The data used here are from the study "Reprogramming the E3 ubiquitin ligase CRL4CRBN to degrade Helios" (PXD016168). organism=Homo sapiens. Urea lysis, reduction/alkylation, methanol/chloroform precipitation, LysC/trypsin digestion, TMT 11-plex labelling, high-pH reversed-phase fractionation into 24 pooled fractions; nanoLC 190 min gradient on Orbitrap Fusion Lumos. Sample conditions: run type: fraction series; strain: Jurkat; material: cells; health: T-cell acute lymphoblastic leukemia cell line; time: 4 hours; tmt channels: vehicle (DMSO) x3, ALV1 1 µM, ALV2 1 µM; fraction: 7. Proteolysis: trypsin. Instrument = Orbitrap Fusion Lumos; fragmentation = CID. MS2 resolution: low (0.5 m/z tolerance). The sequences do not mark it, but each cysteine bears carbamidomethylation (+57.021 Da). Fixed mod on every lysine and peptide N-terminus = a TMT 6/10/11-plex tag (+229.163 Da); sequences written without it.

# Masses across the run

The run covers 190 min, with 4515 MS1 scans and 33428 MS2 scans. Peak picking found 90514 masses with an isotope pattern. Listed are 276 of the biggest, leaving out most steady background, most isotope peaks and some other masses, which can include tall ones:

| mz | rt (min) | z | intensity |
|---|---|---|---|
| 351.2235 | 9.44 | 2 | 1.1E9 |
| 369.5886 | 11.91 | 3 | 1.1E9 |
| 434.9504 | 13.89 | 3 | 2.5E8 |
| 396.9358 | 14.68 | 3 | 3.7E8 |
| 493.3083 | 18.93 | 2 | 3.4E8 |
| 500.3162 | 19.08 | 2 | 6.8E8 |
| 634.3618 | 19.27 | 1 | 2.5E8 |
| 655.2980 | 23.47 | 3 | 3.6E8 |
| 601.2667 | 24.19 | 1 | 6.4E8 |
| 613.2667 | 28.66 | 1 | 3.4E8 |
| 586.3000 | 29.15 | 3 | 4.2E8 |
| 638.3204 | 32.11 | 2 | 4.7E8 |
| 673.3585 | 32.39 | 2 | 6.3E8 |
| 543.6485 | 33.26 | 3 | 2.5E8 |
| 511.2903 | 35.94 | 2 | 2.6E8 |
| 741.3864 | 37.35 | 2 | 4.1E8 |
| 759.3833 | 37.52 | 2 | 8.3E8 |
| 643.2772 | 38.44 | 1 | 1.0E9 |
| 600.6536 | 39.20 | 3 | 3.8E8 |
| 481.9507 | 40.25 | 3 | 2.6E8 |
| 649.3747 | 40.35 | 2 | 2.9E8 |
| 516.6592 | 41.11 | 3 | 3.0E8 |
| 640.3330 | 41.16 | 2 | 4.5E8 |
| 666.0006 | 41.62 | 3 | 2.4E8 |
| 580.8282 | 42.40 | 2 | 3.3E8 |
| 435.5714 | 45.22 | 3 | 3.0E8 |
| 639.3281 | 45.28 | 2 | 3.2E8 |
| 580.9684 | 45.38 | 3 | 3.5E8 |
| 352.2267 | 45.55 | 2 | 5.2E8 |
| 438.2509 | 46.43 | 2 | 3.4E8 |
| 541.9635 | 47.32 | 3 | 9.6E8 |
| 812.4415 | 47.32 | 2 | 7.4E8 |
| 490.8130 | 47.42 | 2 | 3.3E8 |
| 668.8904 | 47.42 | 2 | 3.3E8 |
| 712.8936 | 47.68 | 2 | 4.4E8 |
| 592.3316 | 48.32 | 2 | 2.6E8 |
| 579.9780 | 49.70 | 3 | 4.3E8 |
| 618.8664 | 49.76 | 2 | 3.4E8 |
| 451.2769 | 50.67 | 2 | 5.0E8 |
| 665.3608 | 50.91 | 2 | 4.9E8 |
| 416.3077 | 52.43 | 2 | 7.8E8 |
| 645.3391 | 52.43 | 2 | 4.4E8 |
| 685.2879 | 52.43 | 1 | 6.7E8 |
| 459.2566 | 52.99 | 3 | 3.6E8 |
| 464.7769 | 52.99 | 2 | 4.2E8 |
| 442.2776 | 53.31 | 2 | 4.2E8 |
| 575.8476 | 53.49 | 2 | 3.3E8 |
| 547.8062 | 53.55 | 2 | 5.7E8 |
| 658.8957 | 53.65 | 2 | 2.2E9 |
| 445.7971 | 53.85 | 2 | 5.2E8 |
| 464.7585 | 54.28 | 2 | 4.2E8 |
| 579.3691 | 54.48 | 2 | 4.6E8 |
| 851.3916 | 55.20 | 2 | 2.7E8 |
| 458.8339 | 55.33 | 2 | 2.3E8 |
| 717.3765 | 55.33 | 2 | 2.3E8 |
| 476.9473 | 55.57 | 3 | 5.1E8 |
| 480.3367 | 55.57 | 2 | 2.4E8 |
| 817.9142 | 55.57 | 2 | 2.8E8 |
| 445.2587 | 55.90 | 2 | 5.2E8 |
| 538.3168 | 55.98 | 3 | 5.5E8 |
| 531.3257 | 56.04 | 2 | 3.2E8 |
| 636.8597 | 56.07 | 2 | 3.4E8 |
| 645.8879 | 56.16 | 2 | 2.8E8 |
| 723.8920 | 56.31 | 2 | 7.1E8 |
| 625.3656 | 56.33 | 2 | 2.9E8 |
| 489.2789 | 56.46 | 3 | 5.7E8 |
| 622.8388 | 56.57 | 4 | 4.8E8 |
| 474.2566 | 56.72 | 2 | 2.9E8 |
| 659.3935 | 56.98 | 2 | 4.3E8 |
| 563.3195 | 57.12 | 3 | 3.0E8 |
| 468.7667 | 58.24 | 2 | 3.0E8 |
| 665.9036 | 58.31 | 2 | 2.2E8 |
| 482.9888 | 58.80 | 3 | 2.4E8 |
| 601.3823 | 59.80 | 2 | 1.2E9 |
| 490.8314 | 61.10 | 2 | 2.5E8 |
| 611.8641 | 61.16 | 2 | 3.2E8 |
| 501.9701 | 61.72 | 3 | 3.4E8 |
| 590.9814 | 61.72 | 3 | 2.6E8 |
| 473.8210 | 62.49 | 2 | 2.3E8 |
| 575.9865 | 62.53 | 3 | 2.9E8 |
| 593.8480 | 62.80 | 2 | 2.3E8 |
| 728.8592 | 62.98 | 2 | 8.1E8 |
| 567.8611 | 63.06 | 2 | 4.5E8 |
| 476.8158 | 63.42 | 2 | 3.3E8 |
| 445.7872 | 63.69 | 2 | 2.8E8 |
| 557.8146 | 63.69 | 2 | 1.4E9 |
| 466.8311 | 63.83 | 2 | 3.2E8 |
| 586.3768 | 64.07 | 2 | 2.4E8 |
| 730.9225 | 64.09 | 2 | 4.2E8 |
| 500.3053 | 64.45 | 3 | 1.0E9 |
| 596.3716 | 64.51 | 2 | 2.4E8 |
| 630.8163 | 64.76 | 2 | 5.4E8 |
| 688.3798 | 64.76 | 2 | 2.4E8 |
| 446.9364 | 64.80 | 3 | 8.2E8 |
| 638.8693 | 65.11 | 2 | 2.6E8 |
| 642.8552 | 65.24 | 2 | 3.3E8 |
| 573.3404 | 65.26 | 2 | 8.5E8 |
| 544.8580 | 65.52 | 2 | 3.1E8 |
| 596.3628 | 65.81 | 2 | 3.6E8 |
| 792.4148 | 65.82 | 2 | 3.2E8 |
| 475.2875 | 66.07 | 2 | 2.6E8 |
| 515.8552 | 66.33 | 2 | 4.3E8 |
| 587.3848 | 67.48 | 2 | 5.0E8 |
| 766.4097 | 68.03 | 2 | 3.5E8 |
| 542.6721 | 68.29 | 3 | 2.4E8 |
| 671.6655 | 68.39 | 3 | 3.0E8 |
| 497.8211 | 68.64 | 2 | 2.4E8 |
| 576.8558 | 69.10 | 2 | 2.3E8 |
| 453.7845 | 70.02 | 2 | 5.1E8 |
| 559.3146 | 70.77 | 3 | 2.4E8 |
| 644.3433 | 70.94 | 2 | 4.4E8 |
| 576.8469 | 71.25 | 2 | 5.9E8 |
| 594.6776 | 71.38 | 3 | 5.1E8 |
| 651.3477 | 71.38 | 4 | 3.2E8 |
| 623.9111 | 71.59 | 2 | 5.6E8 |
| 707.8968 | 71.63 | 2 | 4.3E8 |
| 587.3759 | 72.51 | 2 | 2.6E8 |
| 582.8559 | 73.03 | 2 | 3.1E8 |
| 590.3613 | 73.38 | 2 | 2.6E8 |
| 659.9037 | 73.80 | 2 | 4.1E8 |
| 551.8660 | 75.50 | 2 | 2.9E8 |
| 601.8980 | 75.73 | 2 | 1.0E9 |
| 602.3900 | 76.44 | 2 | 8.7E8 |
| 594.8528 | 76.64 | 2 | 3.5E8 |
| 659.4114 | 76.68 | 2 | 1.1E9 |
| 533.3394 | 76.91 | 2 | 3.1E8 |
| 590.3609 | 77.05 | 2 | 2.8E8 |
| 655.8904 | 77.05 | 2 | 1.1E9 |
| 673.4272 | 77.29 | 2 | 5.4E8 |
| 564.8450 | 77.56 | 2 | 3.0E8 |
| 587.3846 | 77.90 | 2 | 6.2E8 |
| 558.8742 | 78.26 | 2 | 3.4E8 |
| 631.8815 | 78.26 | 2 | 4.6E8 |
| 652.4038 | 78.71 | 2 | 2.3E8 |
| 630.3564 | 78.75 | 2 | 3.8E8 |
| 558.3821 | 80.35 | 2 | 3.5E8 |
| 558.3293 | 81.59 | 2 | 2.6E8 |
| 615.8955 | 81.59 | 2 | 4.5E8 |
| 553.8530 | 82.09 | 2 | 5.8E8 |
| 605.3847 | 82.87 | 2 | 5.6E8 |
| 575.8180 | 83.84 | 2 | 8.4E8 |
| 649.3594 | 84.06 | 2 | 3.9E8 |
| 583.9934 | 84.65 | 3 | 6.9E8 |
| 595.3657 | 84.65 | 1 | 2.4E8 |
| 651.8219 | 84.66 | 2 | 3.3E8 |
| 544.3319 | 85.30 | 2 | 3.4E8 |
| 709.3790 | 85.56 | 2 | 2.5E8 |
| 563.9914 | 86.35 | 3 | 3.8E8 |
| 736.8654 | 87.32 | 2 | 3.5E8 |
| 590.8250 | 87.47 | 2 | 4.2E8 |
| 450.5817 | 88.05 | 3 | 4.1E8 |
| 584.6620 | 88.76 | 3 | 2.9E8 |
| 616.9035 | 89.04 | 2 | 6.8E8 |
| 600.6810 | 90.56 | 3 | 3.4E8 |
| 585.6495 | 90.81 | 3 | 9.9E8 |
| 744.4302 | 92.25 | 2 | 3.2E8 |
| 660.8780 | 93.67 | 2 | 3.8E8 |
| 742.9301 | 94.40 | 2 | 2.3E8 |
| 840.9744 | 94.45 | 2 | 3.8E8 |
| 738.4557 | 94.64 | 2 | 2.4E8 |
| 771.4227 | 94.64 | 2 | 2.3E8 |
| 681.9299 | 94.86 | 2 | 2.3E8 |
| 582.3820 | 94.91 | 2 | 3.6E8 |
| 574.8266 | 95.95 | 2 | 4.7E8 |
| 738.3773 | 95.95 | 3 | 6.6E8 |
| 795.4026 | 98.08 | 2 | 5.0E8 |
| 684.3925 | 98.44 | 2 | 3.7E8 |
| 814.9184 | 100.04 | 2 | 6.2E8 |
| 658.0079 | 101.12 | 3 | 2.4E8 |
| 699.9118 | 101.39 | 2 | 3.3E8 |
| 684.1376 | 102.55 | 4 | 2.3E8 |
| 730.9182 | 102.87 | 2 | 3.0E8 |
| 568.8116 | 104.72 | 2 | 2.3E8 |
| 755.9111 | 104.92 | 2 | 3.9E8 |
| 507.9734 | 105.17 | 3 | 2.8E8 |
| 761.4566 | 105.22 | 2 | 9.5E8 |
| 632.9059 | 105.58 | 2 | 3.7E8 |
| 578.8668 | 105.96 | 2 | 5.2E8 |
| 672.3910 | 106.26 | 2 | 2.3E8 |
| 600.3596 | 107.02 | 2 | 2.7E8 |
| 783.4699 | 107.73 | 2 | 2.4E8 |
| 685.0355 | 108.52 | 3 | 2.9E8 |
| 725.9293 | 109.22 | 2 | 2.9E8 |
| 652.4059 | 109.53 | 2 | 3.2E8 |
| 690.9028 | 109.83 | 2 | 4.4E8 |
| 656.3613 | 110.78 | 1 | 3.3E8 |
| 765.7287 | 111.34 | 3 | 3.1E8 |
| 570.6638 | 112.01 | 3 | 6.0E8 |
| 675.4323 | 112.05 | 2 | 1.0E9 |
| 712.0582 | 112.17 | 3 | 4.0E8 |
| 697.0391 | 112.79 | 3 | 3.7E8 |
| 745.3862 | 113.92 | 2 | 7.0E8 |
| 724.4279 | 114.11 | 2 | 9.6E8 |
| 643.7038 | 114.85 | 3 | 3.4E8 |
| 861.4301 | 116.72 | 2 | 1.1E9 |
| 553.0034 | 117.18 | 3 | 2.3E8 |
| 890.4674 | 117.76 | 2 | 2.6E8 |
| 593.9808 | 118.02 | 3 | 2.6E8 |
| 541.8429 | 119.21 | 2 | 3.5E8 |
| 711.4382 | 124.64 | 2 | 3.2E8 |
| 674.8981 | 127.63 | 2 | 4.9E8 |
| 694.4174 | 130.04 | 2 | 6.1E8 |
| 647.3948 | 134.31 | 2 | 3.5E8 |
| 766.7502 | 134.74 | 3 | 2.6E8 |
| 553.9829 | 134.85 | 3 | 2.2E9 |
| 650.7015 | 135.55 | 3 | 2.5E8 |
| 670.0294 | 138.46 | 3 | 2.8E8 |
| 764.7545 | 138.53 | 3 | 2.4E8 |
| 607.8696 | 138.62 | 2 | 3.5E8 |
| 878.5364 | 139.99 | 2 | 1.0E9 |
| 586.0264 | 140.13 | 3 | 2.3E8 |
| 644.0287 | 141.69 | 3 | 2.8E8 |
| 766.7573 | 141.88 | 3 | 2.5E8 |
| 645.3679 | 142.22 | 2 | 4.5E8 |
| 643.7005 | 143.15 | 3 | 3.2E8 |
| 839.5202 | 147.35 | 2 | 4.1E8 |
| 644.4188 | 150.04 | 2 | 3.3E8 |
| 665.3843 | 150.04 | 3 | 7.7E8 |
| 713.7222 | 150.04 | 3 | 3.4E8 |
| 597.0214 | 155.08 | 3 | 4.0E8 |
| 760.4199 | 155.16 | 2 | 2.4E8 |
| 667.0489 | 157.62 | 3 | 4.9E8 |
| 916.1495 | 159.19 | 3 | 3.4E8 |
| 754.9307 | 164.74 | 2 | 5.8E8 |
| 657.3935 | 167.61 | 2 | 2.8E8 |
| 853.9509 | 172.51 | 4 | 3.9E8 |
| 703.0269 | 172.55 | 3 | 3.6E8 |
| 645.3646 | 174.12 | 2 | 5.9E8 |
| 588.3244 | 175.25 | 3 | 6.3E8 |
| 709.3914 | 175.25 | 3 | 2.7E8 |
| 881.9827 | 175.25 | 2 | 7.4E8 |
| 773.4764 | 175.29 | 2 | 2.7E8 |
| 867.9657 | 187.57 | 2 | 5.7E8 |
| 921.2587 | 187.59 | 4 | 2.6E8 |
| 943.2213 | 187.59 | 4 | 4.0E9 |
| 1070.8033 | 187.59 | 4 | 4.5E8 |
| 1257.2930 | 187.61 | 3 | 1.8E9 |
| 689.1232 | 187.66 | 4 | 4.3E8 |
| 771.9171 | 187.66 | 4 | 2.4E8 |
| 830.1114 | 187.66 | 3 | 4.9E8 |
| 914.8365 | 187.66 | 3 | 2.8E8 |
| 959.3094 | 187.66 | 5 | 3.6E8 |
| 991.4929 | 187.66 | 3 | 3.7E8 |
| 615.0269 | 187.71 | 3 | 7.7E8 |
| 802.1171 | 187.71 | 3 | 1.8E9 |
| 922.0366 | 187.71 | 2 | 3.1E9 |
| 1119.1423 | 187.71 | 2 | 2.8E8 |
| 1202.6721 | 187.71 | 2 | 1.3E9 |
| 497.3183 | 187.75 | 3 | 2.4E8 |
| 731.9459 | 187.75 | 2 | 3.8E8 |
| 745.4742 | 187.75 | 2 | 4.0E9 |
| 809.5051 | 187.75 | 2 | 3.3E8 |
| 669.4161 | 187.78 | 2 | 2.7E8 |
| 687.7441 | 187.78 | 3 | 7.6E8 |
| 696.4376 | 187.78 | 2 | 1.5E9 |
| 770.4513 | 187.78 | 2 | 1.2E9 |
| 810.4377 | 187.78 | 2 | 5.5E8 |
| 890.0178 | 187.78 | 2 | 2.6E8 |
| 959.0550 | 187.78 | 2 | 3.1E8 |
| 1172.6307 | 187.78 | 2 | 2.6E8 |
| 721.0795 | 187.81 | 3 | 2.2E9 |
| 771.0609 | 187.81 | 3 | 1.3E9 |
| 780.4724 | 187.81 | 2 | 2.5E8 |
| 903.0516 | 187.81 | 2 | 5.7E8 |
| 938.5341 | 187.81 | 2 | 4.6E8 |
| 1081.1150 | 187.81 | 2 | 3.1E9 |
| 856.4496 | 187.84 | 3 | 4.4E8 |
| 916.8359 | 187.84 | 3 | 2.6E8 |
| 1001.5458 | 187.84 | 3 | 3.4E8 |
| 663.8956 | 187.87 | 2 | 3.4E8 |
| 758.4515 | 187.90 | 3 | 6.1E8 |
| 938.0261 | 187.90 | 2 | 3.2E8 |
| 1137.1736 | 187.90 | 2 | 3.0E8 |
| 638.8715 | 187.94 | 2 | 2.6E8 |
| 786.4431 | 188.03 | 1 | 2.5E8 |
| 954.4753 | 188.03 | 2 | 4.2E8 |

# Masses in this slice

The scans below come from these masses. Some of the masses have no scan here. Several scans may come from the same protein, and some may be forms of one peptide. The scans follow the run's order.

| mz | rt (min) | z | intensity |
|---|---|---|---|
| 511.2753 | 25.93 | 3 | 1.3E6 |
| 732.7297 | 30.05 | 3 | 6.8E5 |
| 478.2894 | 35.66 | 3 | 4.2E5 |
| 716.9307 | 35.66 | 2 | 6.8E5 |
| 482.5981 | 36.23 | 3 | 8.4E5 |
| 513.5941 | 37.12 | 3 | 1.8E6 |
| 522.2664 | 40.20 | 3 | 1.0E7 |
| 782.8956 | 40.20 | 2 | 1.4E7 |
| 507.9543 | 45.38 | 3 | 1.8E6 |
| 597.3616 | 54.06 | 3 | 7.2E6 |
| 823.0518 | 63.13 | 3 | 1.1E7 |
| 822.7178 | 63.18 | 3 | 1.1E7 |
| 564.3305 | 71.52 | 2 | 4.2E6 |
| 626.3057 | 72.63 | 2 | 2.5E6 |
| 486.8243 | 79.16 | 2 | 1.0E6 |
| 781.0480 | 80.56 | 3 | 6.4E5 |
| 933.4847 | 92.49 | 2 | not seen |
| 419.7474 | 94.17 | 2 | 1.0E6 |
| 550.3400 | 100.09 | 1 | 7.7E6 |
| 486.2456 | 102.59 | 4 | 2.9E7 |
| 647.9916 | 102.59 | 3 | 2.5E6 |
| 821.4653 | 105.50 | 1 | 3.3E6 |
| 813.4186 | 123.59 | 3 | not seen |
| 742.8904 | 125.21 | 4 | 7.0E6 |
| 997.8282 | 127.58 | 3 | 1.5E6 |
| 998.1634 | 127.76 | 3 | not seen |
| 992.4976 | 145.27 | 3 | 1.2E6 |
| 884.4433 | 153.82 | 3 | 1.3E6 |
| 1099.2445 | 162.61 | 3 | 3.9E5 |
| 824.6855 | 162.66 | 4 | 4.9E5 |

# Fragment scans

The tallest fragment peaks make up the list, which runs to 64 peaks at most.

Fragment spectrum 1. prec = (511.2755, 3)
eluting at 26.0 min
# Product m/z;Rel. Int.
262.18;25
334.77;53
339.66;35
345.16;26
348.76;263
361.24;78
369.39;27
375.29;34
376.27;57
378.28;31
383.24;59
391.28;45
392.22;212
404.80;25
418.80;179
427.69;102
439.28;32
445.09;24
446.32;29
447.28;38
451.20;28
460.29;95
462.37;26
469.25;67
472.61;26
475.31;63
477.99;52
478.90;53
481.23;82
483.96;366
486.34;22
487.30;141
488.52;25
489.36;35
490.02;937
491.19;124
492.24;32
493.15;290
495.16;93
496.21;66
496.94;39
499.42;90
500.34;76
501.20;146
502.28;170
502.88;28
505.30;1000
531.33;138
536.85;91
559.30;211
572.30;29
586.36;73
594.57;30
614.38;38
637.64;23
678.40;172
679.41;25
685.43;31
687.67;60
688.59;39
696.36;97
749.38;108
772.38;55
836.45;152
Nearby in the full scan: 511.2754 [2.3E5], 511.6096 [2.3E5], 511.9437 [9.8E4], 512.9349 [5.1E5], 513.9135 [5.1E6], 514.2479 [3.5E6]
Best match: DTLHSAM[Oxidation]AVVSR
How sure: 99%
Source protein: E3 ubiquitin-protein ligase HECTD1 (HECTD1, Q9ULT8)
Assignments: 505.30 -> precursor-H2O^3, 348.76 -> b4^2, 392.22 -> b5^2, 559.30 -> b3, 418.80 -> y8^2 or b6-H2O^2, 678.40 -> y6, 836.45 -> y8, 501.20 -> b7^2, 487.30 -> y9^2, 531.33 -> y5, 749.38 -> y7, 427.69 -> b6^2, 696.36 -> b4, 460.29 -> y4, 536.85 -> b8^2, 361.24 -> y3, 375.29 -> y7^2, 446.32 -> b2, 345.16 -> b1, 262.18 -> y2

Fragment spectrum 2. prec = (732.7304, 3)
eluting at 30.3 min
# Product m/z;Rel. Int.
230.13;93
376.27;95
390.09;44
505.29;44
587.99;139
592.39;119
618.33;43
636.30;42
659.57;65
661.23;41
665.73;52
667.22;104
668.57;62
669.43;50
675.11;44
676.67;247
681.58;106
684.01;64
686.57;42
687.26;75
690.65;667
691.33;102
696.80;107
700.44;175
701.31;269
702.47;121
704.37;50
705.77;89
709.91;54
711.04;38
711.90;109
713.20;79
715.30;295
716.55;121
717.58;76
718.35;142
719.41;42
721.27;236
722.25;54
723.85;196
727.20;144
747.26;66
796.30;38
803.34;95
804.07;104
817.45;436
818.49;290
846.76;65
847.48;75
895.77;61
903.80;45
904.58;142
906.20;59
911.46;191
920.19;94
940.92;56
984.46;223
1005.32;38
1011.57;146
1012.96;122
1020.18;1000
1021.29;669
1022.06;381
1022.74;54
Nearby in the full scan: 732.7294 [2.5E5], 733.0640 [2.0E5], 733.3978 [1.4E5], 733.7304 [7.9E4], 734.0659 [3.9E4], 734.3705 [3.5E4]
Best match: CNSLCGTKPQSEK
How sure: 99%
Source protein: Isoform B of Protein SON (SON, P18583-3)
Assignments: 690.65 -> b8^2, 817.45 -> y5, 818.49 -> y5 M+1, 587.99 -> y6^2, 592.39 -> y3, 681.58 -> b8-H2O^2, 667.22 -> y8^2, 376.27 -> y1, 803.34 -> y10^2 or b10^2, 687.26 -> b4-NH3, 704.37 -> b4, 505.29 -> y2, 390.09 -> b1

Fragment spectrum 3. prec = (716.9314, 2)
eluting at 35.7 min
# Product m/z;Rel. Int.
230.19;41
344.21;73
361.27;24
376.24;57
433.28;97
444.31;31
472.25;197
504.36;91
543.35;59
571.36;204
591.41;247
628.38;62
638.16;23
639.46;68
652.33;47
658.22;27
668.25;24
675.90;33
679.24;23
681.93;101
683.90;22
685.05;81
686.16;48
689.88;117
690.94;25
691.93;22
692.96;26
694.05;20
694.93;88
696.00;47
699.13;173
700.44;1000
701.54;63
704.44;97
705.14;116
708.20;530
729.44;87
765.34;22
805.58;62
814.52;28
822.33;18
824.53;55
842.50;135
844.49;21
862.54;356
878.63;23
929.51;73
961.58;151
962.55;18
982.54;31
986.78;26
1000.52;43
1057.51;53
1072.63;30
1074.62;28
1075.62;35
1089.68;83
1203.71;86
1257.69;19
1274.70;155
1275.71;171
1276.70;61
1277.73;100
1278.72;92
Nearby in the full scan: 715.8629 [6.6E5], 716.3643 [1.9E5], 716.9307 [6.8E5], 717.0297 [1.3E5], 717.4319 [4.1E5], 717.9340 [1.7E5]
Best match: NQVGTISAGK
How sure: 99%
Source protein: Constitutive coactivator of PPAR-gamma-like protein 2 (FAM120C, Q9NX05)
Assignments: 708.20 -> precursor-H2O^2, 862.54 -> y7, 591.41 -> y4, 571.36 -> b3, 472.25 -> b2, 961.58 -> y8, 842.50 -> b6, 433.28 -> y2, 704.44 -> y5, 504.36 -> y3, 729.44 -> b5, 1089.68 -> y9, 929.51 -> b7, 344.21 -> b1, 628.38 -> b4, 805.58 -> y6, 543.35 -> a3, 376.24 -> y1, 824.53 -> b6-H2O, 1057.51 -> b9, 1000.52 -> b8, 982.54 -> b8-H2O, 444.31 -> a2, 1072.63 -> y9-NH3, 814.52 -> a6, 844.49 -> y7-H2O, 962.55 -> y8 M+1

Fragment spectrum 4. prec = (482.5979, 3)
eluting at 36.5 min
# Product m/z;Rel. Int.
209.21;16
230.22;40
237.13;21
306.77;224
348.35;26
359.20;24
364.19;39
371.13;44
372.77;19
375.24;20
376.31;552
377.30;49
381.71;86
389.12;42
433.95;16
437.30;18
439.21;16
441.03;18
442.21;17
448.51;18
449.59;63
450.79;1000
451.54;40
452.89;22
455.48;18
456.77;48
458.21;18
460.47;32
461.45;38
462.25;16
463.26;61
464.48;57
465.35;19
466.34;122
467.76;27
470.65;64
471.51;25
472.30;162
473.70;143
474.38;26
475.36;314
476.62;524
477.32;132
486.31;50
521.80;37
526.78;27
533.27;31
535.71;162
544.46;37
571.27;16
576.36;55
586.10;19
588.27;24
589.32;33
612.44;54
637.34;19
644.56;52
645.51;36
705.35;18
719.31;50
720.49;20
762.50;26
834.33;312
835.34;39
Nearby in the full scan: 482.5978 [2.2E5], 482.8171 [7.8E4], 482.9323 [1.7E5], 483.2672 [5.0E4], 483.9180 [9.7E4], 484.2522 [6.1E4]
Best match: ESSWDHVK
How sure: 80%
Source protein: tRNA N(3)-cytidine methyltransferase METTL8, mitochondrial (METTL8, Q9H825), if the peptide is right
Assignments: 376.31 -> y1, 476.62 -> precursor-H2O^3, 475.36 -> y2, 834.33 -> b5, 306.77 -> y3^2, 612.44 -> y3, 486.31 -> b6^2, 719.31 -> b4, 377.30 -> y1 M+1, 835.34 -> b5 M+1, 364.19 -> y4^2, 544.46 -> y7^2, 533.27 -> b3, 359.20 -> b1, 720.49 -> b4 M+1

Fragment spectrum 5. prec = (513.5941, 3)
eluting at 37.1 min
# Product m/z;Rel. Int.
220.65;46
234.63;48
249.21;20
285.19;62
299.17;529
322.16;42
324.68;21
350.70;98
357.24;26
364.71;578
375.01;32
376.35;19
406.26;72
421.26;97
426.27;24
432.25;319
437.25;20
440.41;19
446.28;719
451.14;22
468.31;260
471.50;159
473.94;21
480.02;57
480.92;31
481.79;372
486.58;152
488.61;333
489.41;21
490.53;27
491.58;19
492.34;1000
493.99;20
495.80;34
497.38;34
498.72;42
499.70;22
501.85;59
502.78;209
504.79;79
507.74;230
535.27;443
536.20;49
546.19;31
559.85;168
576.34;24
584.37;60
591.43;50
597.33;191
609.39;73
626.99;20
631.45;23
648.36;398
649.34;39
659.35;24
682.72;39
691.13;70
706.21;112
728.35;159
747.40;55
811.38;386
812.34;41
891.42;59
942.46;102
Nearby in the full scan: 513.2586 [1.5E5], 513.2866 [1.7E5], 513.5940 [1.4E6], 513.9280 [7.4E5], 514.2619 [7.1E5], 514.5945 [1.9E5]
Best match: THEMYLNVM[Oxidation]R
How sure: 99%
Source protein: Phosphatidylinositol 3-kinase catalytic subunit type 3 (PIK3C3, Q8NEB9)
Assignments: 446.28 -> b5^2, 364.71 -> b4^2, 299.17 -> b3^2, 535.27 -> y4, 648.36 -> y5, 811.38 -> y6, 468.31 -> b2, 507.74 -> precursor-H2O^3, 502.78 -> b6^2, 597.33 -> b3, 559.85 -> b7^2, 471.50 -> y7^2, 728.35 -> b4, 942.46 -> y7, 421.26 -> y3, 609.39 -> b8^2, 406.26 -> y6^2, 891.42 -> b5, 234.63 -> b2^2, 322.16 -> y2, 812.34 -> y6 M+1, 649.34 -> y5 M+1, 324.68 -> y5^2

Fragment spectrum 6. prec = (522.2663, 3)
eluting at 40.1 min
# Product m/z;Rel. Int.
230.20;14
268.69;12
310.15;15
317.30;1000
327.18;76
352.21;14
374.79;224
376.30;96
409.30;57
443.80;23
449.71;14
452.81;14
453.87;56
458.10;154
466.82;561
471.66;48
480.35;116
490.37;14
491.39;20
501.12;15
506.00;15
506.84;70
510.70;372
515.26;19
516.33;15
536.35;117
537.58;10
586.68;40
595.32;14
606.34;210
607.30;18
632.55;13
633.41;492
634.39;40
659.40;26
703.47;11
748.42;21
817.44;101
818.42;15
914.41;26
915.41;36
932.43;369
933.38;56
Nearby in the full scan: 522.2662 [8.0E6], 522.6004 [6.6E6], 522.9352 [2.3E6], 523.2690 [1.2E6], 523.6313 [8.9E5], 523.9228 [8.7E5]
Best match: FNDPNDPCK
How sure: 99%
Source protein: ATP-dependent RNA helicase SUPV3L1, mitochondrial (SUPV3L1, Q8IYB8)
Assignments: 317.30 -> y3^2, 466.82 -> b6^2, 633.41 -> y3, 932.43 -> b6, 374.79 -> y4^2, 606.34 -> b3, 458.10 -> b6-H2O^2 or b6-NH3^2, 536.35 -> y2, 480.35 -> y6^2, 817.44 -> b5, 376.30 -> y1, 409.30 -> b5^2, 933.38 -> b6 M+1, 634.39 -> y3 M+1, 915.41 -> b6-NH3, 914.41 -> b6-H2O, 748.42 -> y4, 607.30 -> b3 M+1, 818.42 -> b5 M+1

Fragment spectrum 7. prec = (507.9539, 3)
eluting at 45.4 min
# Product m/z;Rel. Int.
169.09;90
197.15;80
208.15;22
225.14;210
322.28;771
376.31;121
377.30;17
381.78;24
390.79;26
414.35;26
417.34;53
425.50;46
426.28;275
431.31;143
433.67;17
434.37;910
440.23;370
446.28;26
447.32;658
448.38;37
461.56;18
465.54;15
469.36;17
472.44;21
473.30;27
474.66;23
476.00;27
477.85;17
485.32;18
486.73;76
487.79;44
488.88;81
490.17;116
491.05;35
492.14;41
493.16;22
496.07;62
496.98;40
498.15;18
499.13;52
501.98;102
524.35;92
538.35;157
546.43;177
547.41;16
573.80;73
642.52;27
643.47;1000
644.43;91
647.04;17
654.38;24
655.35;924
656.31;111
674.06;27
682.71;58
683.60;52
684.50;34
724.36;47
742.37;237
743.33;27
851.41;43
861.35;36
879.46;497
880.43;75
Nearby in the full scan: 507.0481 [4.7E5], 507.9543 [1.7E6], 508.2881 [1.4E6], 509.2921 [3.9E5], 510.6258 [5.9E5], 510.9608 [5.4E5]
Best match: FYDSHPVAK
How sure: 99%
Source protein: Zinc finger BED domain-containing protein 4 (ZBED4, O75132)
Assignments: 643.47 -> y4, 655.35 -> b3, 434.37 -> y6^2, 322.28 -> y4^2, 447.32 -> y2, 879.46 -> b5, 440.23 -> b5^2, 742.37 -> b4, 546.43 -> y3, 538.35 -> b7^2, 431.31 -> b5-H2O^2, 376.31 -> y1, 656.31 -> b3 M+1, 501.98 -> precursor-H2O^3, 644.43 -> y4 M+1, 488.88 -> b6^2, 880.43 -> b5 M+1, 724.36 -> b4-H2O, 448.38 -> y2 M+1, 743.33 -> b4 M+1, 390.79 -> y5^2, 547.41 -> y3 M+1

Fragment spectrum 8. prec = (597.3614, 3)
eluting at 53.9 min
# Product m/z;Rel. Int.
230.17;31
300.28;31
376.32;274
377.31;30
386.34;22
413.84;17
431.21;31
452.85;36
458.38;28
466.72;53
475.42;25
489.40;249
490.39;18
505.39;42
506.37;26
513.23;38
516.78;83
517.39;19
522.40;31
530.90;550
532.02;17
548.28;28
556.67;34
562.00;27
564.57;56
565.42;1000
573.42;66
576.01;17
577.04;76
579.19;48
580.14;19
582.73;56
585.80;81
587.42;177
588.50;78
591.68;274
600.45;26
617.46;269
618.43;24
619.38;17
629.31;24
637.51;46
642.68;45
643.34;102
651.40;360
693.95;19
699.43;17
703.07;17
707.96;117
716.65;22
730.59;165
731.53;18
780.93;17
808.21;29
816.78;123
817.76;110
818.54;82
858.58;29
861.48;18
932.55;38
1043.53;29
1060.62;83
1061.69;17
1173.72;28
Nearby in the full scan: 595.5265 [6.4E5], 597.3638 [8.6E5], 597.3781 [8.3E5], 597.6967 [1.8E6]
Best match: RPYTNAQIQIK
How sure: 99%
Source protein: Cell division cycle 7-related protein kinase (CDC7, O00311)
Assignments: 530.90 -> b7^2, 651.40 -> b9^2, 376.32 -> y1, 591.68 -> precursor-H2O^3, 617.46 -> y3, 489.40 -> y2, 587.42 -> b8^2, 730.59 -> y4, 707.96 -> b10^2, 1060.62 -> b7, 466.72 -> b6^2, 932.55 -> b6, 431.21 -> b5^2, 377.31 -> y1 M+1, 858.58 -> y5, 1173.72 -> b8, 600.45 -> y3-NH3, 629.31 -> b3-NH3, 386.34 -> b1, 490.39 -> y2 M+1, 731.53 -> y4 M+1, 861.48 -> b5, 1061.69 -> b7 M+1

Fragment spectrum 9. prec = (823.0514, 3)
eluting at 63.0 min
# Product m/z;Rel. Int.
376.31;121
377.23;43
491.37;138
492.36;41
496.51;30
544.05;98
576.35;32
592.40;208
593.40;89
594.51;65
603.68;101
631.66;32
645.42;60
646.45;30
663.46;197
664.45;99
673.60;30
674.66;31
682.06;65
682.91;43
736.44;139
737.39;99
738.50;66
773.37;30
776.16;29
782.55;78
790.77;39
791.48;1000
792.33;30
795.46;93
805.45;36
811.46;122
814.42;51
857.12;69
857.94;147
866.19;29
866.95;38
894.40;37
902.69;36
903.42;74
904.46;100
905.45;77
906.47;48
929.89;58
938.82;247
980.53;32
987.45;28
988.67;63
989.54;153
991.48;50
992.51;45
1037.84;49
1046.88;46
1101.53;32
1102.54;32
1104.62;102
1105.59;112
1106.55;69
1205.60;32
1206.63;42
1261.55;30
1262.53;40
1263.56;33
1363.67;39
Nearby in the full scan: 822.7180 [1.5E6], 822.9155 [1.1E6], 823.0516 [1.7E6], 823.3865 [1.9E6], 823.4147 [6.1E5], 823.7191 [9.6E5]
Best match: TASSCPASLTCDCYATDK via the M+1 peak
How sure: 99%
Source protein: Cell division cycle 7-related protein kinase (CDC7, O00311)
Assignments: 592.40 -> y3, 663.46 -> y4, 989.54 -> y15^2, 736.44 -> b5, 491.37 -> y2, 376.31 -> y1, 1104.62 -> b9, 603.68 -> b10^2, 904.46 -> b7, 664.45 -> y4 M+1, 544.05 -> b9-H2O^2, 593.40 -> y3 M+1, 682.06 -> y9^2, 988.67 -> b16^2, 645.42 -> y4-H2O, 991.48 -> b8, 377.23 -> y1 M+1, 492.36 -> y2 M+1, 805.45 -> a6, 1101.53 -> y7, 576.35 -> b4, 1205.60 -> b10, 1261.55 -> y8, 866.19 -> y13^2

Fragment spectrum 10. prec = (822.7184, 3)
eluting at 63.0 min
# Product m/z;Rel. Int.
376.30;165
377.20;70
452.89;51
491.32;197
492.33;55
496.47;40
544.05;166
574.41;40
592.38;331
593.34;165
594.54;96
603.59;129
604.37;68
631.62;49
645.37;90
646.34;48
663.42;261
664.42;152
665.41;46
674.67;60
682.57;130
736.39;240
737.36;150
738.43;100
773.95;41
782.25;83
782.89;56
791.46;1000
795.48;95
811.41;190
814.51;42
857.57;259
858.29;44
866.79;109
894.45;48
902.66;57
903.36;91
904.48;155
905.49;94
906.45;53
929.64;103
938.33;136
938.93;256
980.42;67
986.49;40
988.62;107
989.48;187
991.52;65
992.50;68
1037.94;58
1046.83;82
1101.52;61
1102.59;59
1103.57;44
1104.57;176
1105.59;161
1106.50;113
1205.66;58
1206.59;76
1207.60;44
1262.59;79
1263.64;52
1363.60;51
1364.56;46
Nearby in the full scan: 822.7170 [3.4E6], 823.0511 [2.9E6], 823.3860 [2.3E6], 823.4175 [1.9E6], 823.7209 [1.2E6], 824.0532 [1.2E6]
Best match: TASSCPASLTCDCYATDK
How sure: 99%
Source protein: Cell division cycle 7-related protein kinase (CDC7, O00311)
Assignments: 592.38 -> y3, 663.42 -> y4, 736.39 -> b5, 491.32 -> y2, 989.48 -> y15^2, 1104.57 -> b9, 544.05 -> b9-H2O^2, 593.34 -> y3 M+1, 376.30 -> y1, 904.48 -> b7, 737.36 -> b5 M+1, 938.33 -> b15^2, 603.59 -> b10^2, 988.62 -> b16^2, 905.49 -> b7 M+1, 645.37 -> y4-H2O, 782.25 -> y11^2, 991.52 -> b8, 1101.52 -> y7, 1205.66 -> b10, 492.33 -> y2 M+1, 574.41 -> y3-H2O, 986.49 -> y6

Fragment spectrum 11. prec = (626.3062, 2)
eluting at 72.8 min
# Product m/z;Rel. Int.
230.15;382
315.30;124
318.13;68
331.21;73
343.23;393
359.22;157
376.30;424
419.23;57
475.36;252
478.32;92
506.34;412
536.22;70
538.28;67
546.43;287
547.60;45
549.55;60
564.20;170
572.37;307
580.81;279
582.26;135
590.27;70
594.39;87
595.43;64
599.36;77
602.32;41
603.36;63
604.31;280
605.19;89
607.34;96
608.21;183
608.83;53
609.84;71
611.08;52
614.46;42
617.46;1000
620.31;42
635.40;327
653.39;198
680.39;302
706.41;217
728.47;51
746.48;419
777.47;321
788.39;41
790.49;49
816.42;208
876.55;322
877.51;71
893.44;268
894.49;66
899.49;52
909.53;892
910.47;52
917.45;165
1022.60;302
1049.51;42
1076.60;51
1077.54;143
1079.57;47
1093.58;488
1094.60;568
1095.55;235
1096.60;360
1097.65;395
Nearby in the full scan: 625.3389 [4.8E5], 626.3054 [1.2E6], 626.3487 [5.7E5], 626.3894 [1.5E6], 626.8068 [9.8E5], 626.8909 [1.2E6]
Best match: EFFYTCR
How sure: 99%
Source protein: Hedgehog-interacting protein (HHIP, Q96QV1)
Assignments: 617.46 -> precursor-H2O^2, 746.48 -> y5, 506.34 -> b2, 635.40 -> b3-H2O, 893.44 -> y6, 816.42 -> b4, 653.39 -> b3, 917.45 -> b5, 359.22 -> b1, 1077.54 -> b6, 582.26 -> y4-NH3, 478.32 -> a2, 599.36 -> y4, 331.21 -> a1, 318.13 -> y2-NH3, 894.49 -> y6 M+1, 419.23 -> y3-NH3, 899.49 -> b5-H2O, 728.47 -> y5-H2O, 1049.51 -> a6, 788.39 -> a4

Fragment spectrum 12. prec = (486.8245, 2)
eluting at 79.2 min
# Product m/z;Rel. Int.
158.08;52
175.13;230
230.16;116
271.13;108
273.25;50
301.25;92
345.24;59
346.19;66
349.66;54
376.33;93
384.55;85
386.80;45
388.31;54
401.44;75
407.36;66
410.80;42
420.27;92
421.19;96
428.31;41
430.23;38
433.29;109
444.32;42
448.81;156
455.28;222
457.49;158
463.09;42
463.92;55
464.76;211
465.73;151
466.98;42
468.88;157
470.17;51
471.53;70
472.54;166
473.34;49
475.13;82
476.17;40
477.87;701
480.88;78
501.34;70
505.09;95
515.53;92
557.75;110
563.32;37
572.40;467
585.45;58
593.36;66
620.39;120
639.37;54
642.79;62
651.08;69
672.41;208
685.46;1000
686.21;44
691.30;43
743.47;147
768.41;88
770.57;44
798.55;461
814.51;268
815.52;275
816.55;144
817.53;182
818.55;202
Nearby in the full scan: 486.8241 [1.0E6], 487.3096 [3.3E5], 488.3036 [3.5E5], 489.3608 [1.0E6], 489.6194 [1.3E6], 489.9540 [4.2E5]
Best match: ASLALIR
How sure: 90%
Source protein: E3 ubiquitin-protein ligase HECTD1 (HECTD1, Q9ULT8)
Assignments: 685.46 -> b5, 477.87 -> precursor-H2O^2, 572.40 -> b4, 798.55 -> b6, 175.13 -> y1, 455.28 -> y4-NH3, 672.41 -> y6, 301.25 -> b1, 401.44 -> y3, 501.34 -> b3, 585.45 -> y5, 388.31 -> b2, 158.08 -> y1-NH3, 273.25 -> a1, 770.57 -> a6

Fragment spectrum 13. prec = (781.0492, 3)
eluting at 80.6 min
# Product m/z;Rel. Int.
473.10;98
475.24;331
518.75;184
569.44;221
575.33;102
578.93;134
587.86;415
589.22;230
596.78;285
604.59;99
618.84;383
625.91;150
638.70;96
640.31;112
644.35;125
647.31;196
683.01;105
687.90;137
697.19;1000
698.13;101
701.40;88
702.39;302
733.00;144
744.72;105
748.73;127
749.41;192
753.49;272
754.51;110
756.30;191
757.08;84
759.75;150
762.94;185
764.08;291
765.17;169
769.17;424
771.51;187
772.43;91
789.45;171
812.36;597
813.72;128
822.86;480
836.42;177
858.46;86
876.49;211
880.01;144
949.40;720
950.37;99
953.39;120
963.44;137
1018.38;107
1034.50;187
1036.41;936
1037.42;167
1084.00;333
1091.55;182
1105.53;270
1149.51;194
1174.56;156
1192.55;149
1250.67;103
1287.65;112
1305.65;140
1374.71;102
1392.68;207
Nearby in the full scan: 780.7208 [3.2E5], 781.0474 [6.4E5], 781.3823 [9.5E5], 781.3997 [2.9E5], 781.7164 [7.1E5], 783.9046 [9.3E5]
Best match: TEELSSSQTLSHDGGFFNR
How sure: 99%
Source protein: G kinase-anchoring protein 1 (GKAP1, Q5VSY0)
Assignments: 697.19 -> y6 or b11^2, 1036.41 -> y9, 949.40 -> y8, 812.36 -> y7, 822.86 -> b13^2, 587.86 -> b9-H2O^2, 1084.00 -> b18^2, 475.24 -> y8^2, 702.39 -> b4, 596.78 -> b9^2, 589.22 -> b3, 876.49 -> b6, 1392.68 -> b11, 1149.51 -> y10, 518.75 -> y9^2, 1091.55 -> b8, 789.45 -> b5, 1037.42 -> y9 M+1, 1174.56 -> b9-H2O, 625.91 -> y11^2, 1192.55 -> b9, 880.01 -> b15^2, 1305.65 -> b10, 687.90 -> b11-H2O^2, 963.44 -> b7, 644.35 -> b10-H2O^2, 953.39 -> b16^2, 1287.65 -> b10-H2O, 640.31 -> y5, 1250.67 -> y11, 575.33 -> y10^2, 1374.71 -> b11-H2O, 950.37 -> y8 M+1, 858.46 -> b6-H2O

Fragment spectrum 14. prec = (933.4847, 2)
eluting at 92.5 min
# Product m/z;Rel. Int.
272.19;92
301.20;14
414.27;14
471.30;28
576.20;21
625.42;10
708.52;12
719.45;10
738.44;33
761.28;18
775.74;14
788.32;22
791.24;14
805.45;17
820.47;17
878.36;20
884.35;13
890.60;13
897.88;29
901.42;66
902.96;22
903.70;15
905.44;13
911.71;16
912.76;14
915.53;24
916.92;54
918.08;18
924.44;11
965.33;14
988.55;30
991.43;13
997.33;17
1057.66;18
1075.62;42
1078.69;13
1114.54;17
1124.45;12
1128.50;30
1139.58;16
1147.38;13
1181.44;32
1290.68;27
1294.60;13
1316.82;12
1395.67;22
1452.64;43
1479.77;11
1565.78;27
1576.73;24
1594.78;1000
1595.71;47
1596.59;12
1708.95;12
Best match: ALGPGIYSSPGSYDPR
How sure: 99%
Source protein: CCAAT/enhancer-binding protein epsilon (CEBPE, Q15744)
Assignments: 1594.78 -> b14, 272.19 -> y2, 901.42 -> b7, 1595.71 -> b14 M+1, 1452.64 -> y14, 1075.62 -> b9, 738.44 -> b6, 1128.50 -> y10, 988.55 -> b8, 471.30 -> b3, 1565.78 -> y15, 1576.73 -> b14-H2O, 1395.67 -> y13, 878.36 -> y8, 301.20 -> b1, 1479.77 -> b13, 625.42 -> b5

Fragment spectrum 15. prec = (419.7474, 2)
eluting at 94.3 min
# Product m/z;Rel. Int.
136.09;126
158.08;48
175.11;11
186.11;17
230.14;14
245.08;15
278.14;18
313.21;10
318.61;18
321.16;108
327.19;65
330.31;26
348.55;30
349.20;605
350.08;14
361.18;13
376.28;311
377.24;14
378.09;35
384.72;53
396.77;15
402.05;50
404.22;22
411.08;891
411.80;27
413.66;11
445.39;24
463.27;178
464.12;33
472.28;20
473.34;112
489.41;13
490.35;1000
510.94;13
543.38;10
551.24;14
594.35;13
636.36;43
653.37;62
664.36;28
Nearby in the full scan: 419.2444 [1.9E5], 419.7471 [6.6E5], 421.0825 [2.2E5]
Best match: unassigned

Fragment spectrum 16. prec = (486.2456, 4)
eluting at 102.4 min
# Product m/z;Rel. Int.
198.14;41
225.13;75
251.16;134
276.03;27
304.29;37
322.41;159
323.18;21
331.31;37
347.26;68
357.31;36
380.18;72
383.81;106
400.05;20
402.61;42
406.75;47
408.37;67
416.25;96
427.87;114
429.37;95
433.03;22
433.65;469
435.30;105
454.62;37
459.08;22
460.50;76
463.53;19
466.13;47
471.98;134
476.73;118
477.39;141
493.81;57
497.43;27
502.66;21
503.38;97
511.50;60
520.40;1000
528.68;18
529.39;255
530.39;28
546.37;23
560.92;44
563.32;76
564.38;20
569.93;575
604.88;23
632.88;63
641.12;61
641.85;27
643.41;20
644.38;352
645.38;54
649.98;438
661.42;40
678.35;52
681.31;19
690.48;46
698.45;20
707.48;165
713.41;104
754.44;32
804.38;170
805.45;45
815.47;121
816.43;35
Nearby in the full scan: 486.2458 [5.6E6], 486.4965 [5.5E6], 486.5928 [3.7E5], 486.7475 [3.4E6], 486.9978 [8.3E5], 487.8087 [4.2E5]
Best match: WLDCVSHHDQLFR
How sure: 99%
Source protein: 1-phosphatidylinositol 3-phosphate 5-kinase (PIKFYVE, Q9Y2I7)
Assignments: 520.40 -> y8^2, 569.93 -> y9^2, 433.65 -> y10^3, 649.98 -> y10^2, 644.38 -> b3, 529.39 -> b2, 804.38 -> b4, 707.48 -> y11^2, 471.98 -> y11^3, 815.47 -> y6, 476.73 -> y7^2, 435.30 -> y3, 503.38 -> b10^3, 416.25 -> b1, 563.32 -> y4, 408.37 -> y6^2, 632.88 -> b8^2, 645.38 -> b3 M+1, 678.35 -> y5, 690.48 -> b9^2, 805.45 -> b4 M+1, 816.43 -> y6 M+1, 754.44 -> b10^2, 530.39 -> b2 M+1, 546.37 -> y4-NH3, 564.38 -> y4 M+1

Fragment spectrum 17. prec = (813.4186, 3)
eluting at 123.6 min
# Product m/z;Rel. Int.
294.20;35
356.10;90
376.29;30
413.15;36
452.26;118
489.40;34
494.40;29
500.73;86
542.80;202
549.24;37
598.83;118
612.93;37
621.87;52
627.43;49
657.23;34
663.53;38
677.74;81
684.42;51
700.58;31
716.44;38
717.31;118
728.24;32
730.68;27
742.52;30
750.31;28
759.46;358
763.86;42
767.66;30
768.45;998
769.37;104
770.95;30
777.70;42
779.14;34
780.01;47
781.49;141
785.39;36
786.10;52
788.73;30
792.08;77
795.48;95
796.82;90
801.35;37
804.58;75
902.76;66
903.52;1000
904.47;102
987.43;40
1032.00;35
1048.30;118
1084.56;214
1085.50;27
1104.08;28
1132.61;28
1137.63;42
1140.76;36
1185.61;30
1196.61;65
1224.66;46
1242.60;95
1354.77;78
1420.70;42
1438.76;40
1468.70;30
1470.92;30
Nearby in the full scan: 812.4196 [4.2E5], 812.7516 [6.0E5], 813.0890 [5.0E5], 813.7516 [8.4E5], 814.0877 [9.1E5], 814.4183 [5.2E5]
Best match: ISSEAWPPVGTPPSSESEPVR
How sure: 99%
Source protein: Hematopoietic lineage cell-specific protein (HCLS1, P14317)
Assignments: 903.52 -> b6, 768.45 -> y15^2, 759.46 -> y15-H2O^2, 1084.56 -> y10, 542.80 -> y10^2, 452.26 -> b6^2, 598.83 -> b9^2, 1048.30 -> y20^2, 717.31 -> b5 or b12-H2O^2, 904.47 -> b6 M+1, 1242.60 -> y12, 500.73 -> b7^2, 677.74 -> b11^2, 1354.77 -> b11, 1196.61 -> b9, 621.87 -> y12^2, 627.43 -> b10^2, 1224.66 -> y12-H2O, 1420.70 -> y14-H2O, 987.43 -> y9, 1438.76 -> y14, 716.44 -> y6, 785.39 -> y7-H2O, 294.20 -> y5^2, 489.40 -> a3, 1185.61 -> y11, 494.40 -> y9^2, 1132.61 -> b20^2, 1085.50 -> y10 M+1

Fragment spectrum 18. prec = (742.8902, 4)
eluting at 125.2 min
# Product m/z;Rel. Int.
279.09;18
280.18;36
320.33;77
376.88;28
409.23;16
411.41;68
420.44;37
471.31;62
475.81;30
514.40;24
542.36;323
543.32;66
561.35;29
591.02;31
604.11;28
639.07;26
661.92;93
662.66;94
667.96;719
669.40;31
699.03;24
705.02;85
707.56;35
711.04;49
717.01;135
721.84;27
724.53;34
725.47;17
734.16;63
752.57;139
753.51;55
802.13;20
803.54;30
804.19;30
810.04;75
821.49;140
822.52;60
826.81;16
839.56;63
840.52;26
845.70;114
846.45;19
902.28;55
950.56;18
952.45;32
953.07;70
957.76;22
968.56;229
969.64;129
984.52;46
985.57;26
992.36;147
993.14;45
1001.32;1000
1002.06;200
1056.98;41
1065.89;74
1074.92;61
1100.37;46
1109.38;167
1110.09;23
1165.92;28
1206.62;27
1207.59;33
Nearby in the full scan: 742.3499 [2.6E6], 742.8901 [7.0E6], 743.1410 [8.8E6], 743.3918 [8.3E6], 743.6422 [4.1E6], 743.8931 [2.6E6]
Best match: LQAPLSEPTLSQHTHDYPYSLVSR
How sure: 99%
Source protein: Transmembrane protein 214 (TMEM214, Q6NUQ4)
Assignments: 1001.32 -> y17^2, 667.96 -> y17^3, 542.36 -> b3, 968.56 -> b7, 1109.38 -> y19^2, 821.49 -> y7, 752.57 -> b5, 717.01 -> b17^3, 969.64 -> b7 M+1, 845.70 -> y14^2, 662.66 -> b16^3, 661.92 -> y17-H2O^3, 705.02 -> y18-H2O^3 or y18-NH3^3, 839.56 -> b6, 471.31 -> b2, 753.51 -> b5 M+1, 984.52 -> y8, 952.45 -> y16^2, 669.40 -> y11^2, 561.35 -> y5, 840.52 -> b6 M+1, 985.57 -> y8 M+1, 514.40 -> a3, 802.13 -> y13^2

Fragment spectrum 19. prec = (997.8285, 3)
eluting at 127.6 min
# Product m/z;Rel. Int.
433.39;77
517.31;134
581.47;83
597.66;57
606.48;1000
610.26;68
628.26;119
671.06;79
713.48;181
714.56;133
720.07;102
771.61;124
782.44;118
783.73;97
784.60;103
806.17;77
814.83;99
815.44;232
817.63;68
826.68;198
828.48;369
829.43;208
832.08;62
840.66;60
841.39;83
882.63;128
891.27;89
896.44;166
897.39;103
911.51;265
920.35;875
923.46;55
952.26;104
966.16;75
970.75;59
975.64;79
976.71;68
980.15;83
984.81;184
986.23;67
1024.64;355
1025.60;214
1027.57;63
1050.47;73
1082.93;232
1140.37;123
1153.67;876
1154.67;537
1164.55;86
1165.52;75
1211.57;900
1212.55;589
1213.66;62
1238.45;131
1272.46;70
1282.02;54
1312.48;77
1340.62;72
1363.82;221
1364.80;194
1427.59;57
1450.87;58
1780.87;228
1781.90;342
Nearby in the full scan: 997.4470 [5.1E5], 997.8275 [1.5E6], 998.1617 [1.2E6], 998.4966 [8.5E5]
Best match: SLSPVDPVEPISNSEPSMNSDM[Oxidation]GK
How sure: 98%
Source protein: Vezatin (VEZT, Q9HBM0)
Assignments: 606.48 -> y9^2, 1211.57 -> y9, 1153.67 -> b9, 920.35 -> y15^2, 1212.55 -> y9 M+1, 1154.67 -> b9 M+1, 828.48 -> b6, 1024.64 -> b8, 1082.93 -> y18^2, 1780.87 -> b15, 1363.82 -> b11, 1025.60 -> b8 M+1, 829.43 -> b6 M+1, 826.68 -> b14^2, 1364.80 -> b11 M+1, 984.81 -> y16^2, 713.48 -> b5, 896.44 -> y6, 517.31 -> b3, 1238.45 -> y21^2, 771.61 -> y12^2, 1140.37 -> y19^2 or b20-H2O^2, 782.44 -> y5, 897.39 -> y6 M+1, 814.83 -> y13^2, 891.27 -> b15^2, 671.06 -> y10^2, 975.64 -> y16-H2O^2, 433.39 -> y2, 1340.62 -> y10, 817.63 -> b14-H2O^2, 1027.57 -> y7, 1450.87 -> b12, 1427.59 -> y11

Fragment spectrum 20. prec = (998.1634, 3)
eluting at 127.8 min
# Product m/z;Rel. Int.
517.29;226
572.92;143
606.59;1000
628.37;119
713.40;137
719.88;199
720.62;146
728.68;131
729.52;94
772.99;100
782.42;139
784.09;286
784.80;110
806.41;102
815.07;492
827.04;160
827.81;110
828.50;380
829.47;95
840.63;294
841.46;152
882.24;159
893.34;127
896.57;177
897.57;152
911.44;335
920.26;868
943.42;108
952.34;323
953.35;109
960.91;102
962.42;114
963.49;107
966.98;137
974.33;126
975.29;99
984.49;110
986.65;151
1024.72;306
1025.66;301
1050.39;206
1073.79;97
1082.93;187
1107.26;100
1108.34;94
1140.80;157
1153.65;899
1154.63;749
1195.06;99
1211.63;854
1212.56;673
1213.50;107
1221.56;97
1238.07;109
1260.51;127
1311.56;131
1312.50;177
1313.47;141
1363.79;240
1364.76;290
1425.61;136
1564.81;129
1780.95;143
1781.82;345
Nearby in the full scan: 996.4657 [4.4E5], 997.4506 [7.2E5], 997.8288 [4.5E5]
Best match: SLSPVDPVEPISNSEPSMNSDM[Oxidation]GK via the M+1 peak
How sure: 90%
Source protein: Vezatin (VEZT, Q9HBM0)
Assignments: 606.59 -> y9^2, 1153.65 -> b9, 920.26 -> y15^2, 1211.63 -> y9, 1154.63 -> b9 M+1, 1212.56 -> y9 M+1, 815.07 -> y13^2, 828.50 -> b6, 1024.72 -> b8, 1363.79 -> b11, 517.29 -> b3, 1082.93 -> y18^2, 896.57 -> y6, 1780.95 -> b15, 782.42 -> y5, 713.40 -> b5, 1564.81 -> b13, 984.49 -> y16^2, 1238.07 -> y21^2, 829.47 -> b6 M+1

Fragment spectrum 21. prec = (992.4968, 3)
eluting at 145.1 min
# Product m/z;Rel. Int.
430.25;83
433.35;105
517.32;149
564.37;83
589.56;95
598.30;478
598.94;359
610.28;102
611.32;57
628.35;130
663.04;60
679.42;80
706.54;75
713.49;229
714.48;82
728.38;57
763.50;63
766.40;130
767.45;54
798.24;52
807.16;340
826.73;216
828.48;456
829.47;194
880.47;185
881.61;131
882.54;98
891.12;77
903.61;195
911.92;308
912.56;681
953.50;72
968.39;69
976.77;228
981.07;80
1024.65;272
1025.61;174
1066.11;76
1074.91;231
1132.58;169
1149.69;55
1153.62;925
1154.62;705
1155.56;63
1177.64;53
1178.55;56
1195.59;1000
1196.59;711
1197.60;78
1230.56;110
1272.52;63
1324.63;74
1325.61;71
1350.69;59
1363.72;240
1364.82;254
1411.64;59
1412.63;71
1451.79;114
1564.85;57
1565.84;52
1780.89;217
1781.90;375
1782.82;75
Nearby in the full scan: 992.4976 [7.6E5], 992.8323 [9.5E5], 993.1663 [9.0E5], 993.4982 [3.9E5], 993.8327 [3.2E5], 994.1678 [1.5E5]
Relative to scan 19, the neutral mass is about 16.00 Da lighter. Shared peaks include scan 19's b6, b8, b9, b11, b14^2, b15, b15^2 and y2. Moved by the same mass, divided by the ion's charge: scan 19's y5 to 766.40, y6 to 880.47, y9 to 1195.59, y9^2 to 598.30, y10 to 1324.63.
Best match: SLSPVDPVEPISNSEPSMNSDMGK
How sure: 99%
Source protein: Vezatin (VEZT, Q9HBM0)
Assignments: 1195.59 -> y9, 1153.62 -> b9, 1196.59 -> y9 M+1, 1154.62 -> b9 M+1, 598.30 -> y9^2, 828.48 -> b6, 807.16 -> y13^2, 911.92 -> y15^2, 1024.65 -> b8, 1364.82 -> b11 M+1, 1363.72 -> b11, 1074.91 -> y18^2, 713.49 -> b5, 976.77 -> y16^2, 1780.89 -> b15, 826.73 -> b14^2, 829.47 -> b6 M+1, 880.47 -> y6, 1025.61 -> b8 M+1, 517.32 -> b3, 881.61 -> y6 M+1, 766.40 -> y5, 1230.56 -> y21^2, 433.35 -> y2, 564.37 -> y3, 430.25 -> b2, 714.48 -> b5 M+1, 679.42 -> y4, 891.12 -> b15^2, 706.54 -> y11^2, 1324.63 -> y10, 1325.61 -> y10 M+1, 763.50 -> y12^2, 663.04 -> y10^2, 1411.64 -> y11, 1564.85 -> b13, 1178.55 -> y9-NH3, 767.45 -> y5 M+1, 1177.64 -> y9-H2O, 1565.84 -> b13 M+1

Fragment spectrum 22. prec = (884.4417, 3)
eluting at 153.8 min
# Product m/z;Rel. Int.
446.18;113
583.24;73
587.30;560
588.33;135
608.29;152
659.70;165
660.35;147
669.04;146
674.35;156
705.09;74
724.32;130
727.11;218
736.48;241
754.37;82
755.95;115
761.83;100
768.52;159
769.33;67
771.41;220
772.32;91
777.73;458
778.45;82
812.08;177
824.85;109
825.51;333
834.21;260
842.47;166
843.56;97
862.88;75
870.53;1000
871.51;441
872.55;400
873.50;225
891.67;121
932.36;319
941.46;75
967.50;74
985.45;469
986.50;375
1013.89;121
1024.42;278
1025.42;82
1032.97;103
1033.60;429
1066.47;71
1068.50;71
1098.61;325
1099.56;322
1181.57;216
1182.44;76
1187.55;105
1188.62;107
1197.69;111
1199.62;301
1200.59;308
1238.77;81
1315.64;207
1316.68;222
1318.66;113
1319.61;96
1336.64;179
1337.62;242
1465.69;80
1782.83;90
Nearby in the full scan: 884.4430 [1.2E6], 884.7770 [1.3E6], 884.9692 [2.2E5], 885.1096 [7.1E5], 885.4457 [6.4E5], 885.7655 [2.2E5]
Best match: ELDSPVPGYQHTILTYSWCR
How sure: 99%
Source protein: 1-phosphatidylinositol 3-phosphate 5-kinase (PIKFYVE, Q9Y2I7)
Assignments: 870.53 -> b6, 587.30 -> b3, 985.45 -> y7, 777.73 -> b12^2, 871.51 -> b6 M+1, 986.50 -> y7 M+1, 1098.61 -> y8, 1199.62 -> y9, 771.41 -> b5 or y5, 727.11 -> b11^2, 1181.57 -> y9-H2O, 1315.64 -> b10, 1336.64 -> y10, 842.47 -> a6, 768.52 -> b12-H2O^2, 674.35 -> b4, 608.29 -> y4, 669.04 -> y10^2, 588.33 -> b3 M+1, 724.32 -> y11-NH3^2 or y11-H2O^2, 891.67 -> y14^2, 446.18 -> y10^3, 1318.66 -> y10-H2O, 824.85 -> b13-H2O^2, 1187.55 -> b9, 1032.97 -> y17^2, 1319.61 -> y10-H2O M+1, 754.37 -> y5-NH3 or b5-NH3, 1182.44 -> y9-H2O M+1, 1066.47 -> b17^2

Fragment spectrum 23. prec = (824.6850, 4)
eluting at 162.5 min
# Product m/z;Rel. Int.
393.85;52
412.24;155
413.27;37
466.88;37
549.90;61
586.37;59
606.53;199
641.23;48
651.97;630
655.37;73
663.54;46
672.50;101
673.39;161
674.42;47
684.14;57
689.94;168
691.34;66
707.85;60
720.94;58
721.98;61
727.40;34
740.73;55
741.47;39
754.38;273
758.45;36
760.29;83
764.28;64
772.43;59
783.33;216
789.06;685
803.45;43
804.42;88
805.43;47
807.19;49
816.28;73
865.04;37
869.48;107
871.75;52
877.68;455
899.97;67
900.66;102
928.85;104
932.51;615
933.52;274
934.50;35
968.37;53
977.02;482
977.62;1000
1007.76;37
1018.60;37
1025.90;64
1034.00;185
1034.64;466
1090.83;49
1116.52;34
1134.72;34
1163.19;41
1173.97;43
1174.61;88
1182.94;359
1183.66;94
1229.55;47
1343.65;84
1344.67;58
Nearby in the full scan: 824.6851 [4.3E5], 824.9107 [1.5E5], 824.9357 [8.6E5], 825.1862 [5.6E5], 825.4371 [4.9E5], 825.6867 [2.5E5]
Best match: VEGASMQPSLNPGGSQSSDVVLLNHWK
How sure: 90%
Source protein: Mitochondrial inner membrane protease subunit 2 (IMMP2L, Q96T52)
Assignments: 789.06 -> y20^3, 651.97 -> y16^3, 932.51 -> b7, 977.02 -> y16^2, 1182.94 -> y20^2, 933.52 -> b7 M+1, 1034.00 -> y17^2, 689.94 -> y17^3, 673.39 -> b5, 928.85 -> y15^2 or b17^2, 672.50 -> b11^2, 804.42 -> b6, 1343.65 -> b11, 655.37 -> b5-H2O, 899.97 -> y14^2, 586.37 -> b4, 1344.67 -> b11 M+1, 871.75 -> y13^2, 1090.83 -> y18^2, 805.43 -> b6 M+1, 1229.55 -> b10, 674.42 -> b5 M+1, 1116.52 -> b9

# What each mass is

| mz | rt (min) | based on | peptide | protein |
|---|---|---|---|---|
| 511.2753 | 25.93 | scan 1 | DTLHSAM[Oxidation]AVVSR | HECTD1 |
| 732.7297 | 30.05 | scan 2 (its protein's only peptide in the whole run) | CNSLCGTKPQSEK | SON (rests on one peptide) |
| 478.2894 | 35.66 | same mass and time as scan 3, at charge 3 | NQVGTISAGK | FAM120C |
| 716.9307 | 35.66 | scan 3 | NQVGTISAGK | FAM120C |
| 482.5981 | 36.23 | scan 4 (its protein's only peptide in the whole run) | ESSWDHVK (uncertain) | METTL8, if the peptide is right (rests on one peptide) |
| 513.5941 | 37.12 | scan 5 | THEMYLNVM[Oxidation]R | PIK3C3 |
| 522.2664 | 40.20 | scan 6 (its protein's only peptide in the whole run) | FNDPNDPCK | SUPV3L1 (rests on one peptide) |
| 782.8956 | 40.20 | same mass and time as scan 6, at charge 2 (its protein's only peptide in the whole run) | FNDPNDPCK | SUPV3L1 (rests on one peptide) |
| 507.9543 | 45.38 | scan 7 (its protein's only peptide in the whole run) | FYDSHPVAK | ZBED4 (rests on one peptide) |
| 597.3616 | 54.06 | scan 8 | RPYTNAQIQIK | CDC7 |
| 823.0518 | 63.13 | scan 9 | TASSCPASLTCDCYATDK via the M+1 peak | CDC7 |
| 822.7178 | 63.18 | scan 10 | TASSCPASLTCDCYATDK | CDC7 |
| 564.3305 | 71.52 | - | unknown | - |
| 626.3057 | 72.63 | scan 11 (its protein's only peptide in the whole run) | EFFYTCR | HHIP (rests on one peptide) |
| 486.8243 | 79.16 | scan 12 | ASLALIR | HECTD1 |
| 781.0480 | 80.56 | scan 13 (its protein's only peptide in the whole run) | TEELSSSQTLSHDGGFFNR | GKAP1 (rests on one peptide) |
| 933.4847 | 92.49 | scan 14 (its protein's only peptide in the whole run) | ALGPGIYSSPGSYDPR | CEBPE (rests on one peptide) |
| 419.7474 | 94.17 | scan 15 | unknown | - |
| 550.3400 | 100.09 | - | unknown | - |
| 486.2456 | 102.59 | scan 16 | WLDCVSHHDQLFR | PIKFYVE |
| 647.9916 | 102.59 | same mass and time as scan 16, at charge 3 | WLDCVSHHDQLFR | PIKFYVE |
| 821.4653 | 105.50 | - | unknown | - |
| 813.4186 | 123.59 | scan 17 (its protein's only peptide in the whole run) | ISSEAWPPVGTPPSSESEPVR | HCLS1 (rests on one peptide) |
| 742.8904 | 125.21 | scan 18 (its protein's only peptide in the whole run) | LQAPLSEPTLSQHTHDYPYSLVSR | TMEM214 (rests on one peptide) |
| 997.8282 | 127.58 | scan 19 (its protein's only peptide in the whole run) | SLSPVDPVEPISNSEPSMNSDM[Oxidation]GK | VEZT (rests on one peptide) |
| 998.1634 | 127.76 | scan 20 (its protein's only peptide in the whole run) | SLSPVDPVEPISNSEPSMNSDM[Oxidation]GK via the M+1 peak | VEZT (rests on one peptide) |
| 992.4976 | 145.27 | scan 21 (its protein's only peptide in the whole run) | SLSPVDPVEPISNSEPSMNSDMGK | VEZT (rests on one peptide) |
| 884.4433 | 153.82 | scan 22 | ELDSPVPGYQHTILTYSWCR | PIKFYVE |
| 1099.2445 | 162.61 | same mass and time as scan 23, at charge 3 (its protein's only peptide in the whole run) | VEGASMQPSLNPGGSQSSDVVLLNHWK | IMMP2L (rests on one peptide) |
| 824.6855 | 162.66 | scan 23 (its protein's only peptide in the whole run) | VEGASMQPSLNPGGSQSSDVVLLNHWK | IMMP2L (rests on one peptide) |

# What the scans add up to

- Scans 1 and 12: 2 peptides of E3 ubiquitin-protein ligase HECTD1 (HECTD1, Q9ULT8). These scans cover residues 161-172 and 543-549 of its 2610 residues.
- Scans 8, 9 and 10: 2 peptides of Cell division cycle 7-related protein kinase (CDC7, O00311). These scans cover residues 258-268 and 341-358 of its 574 residues.
- Scans 16 and 22: 2 peptides of 1-phosphatidylinositol 3-phosphate 5-kinase (PIKFYVE, Q9Y2I7). These scans cover residues 418-430 and 1298-1317 of its 2098 residues.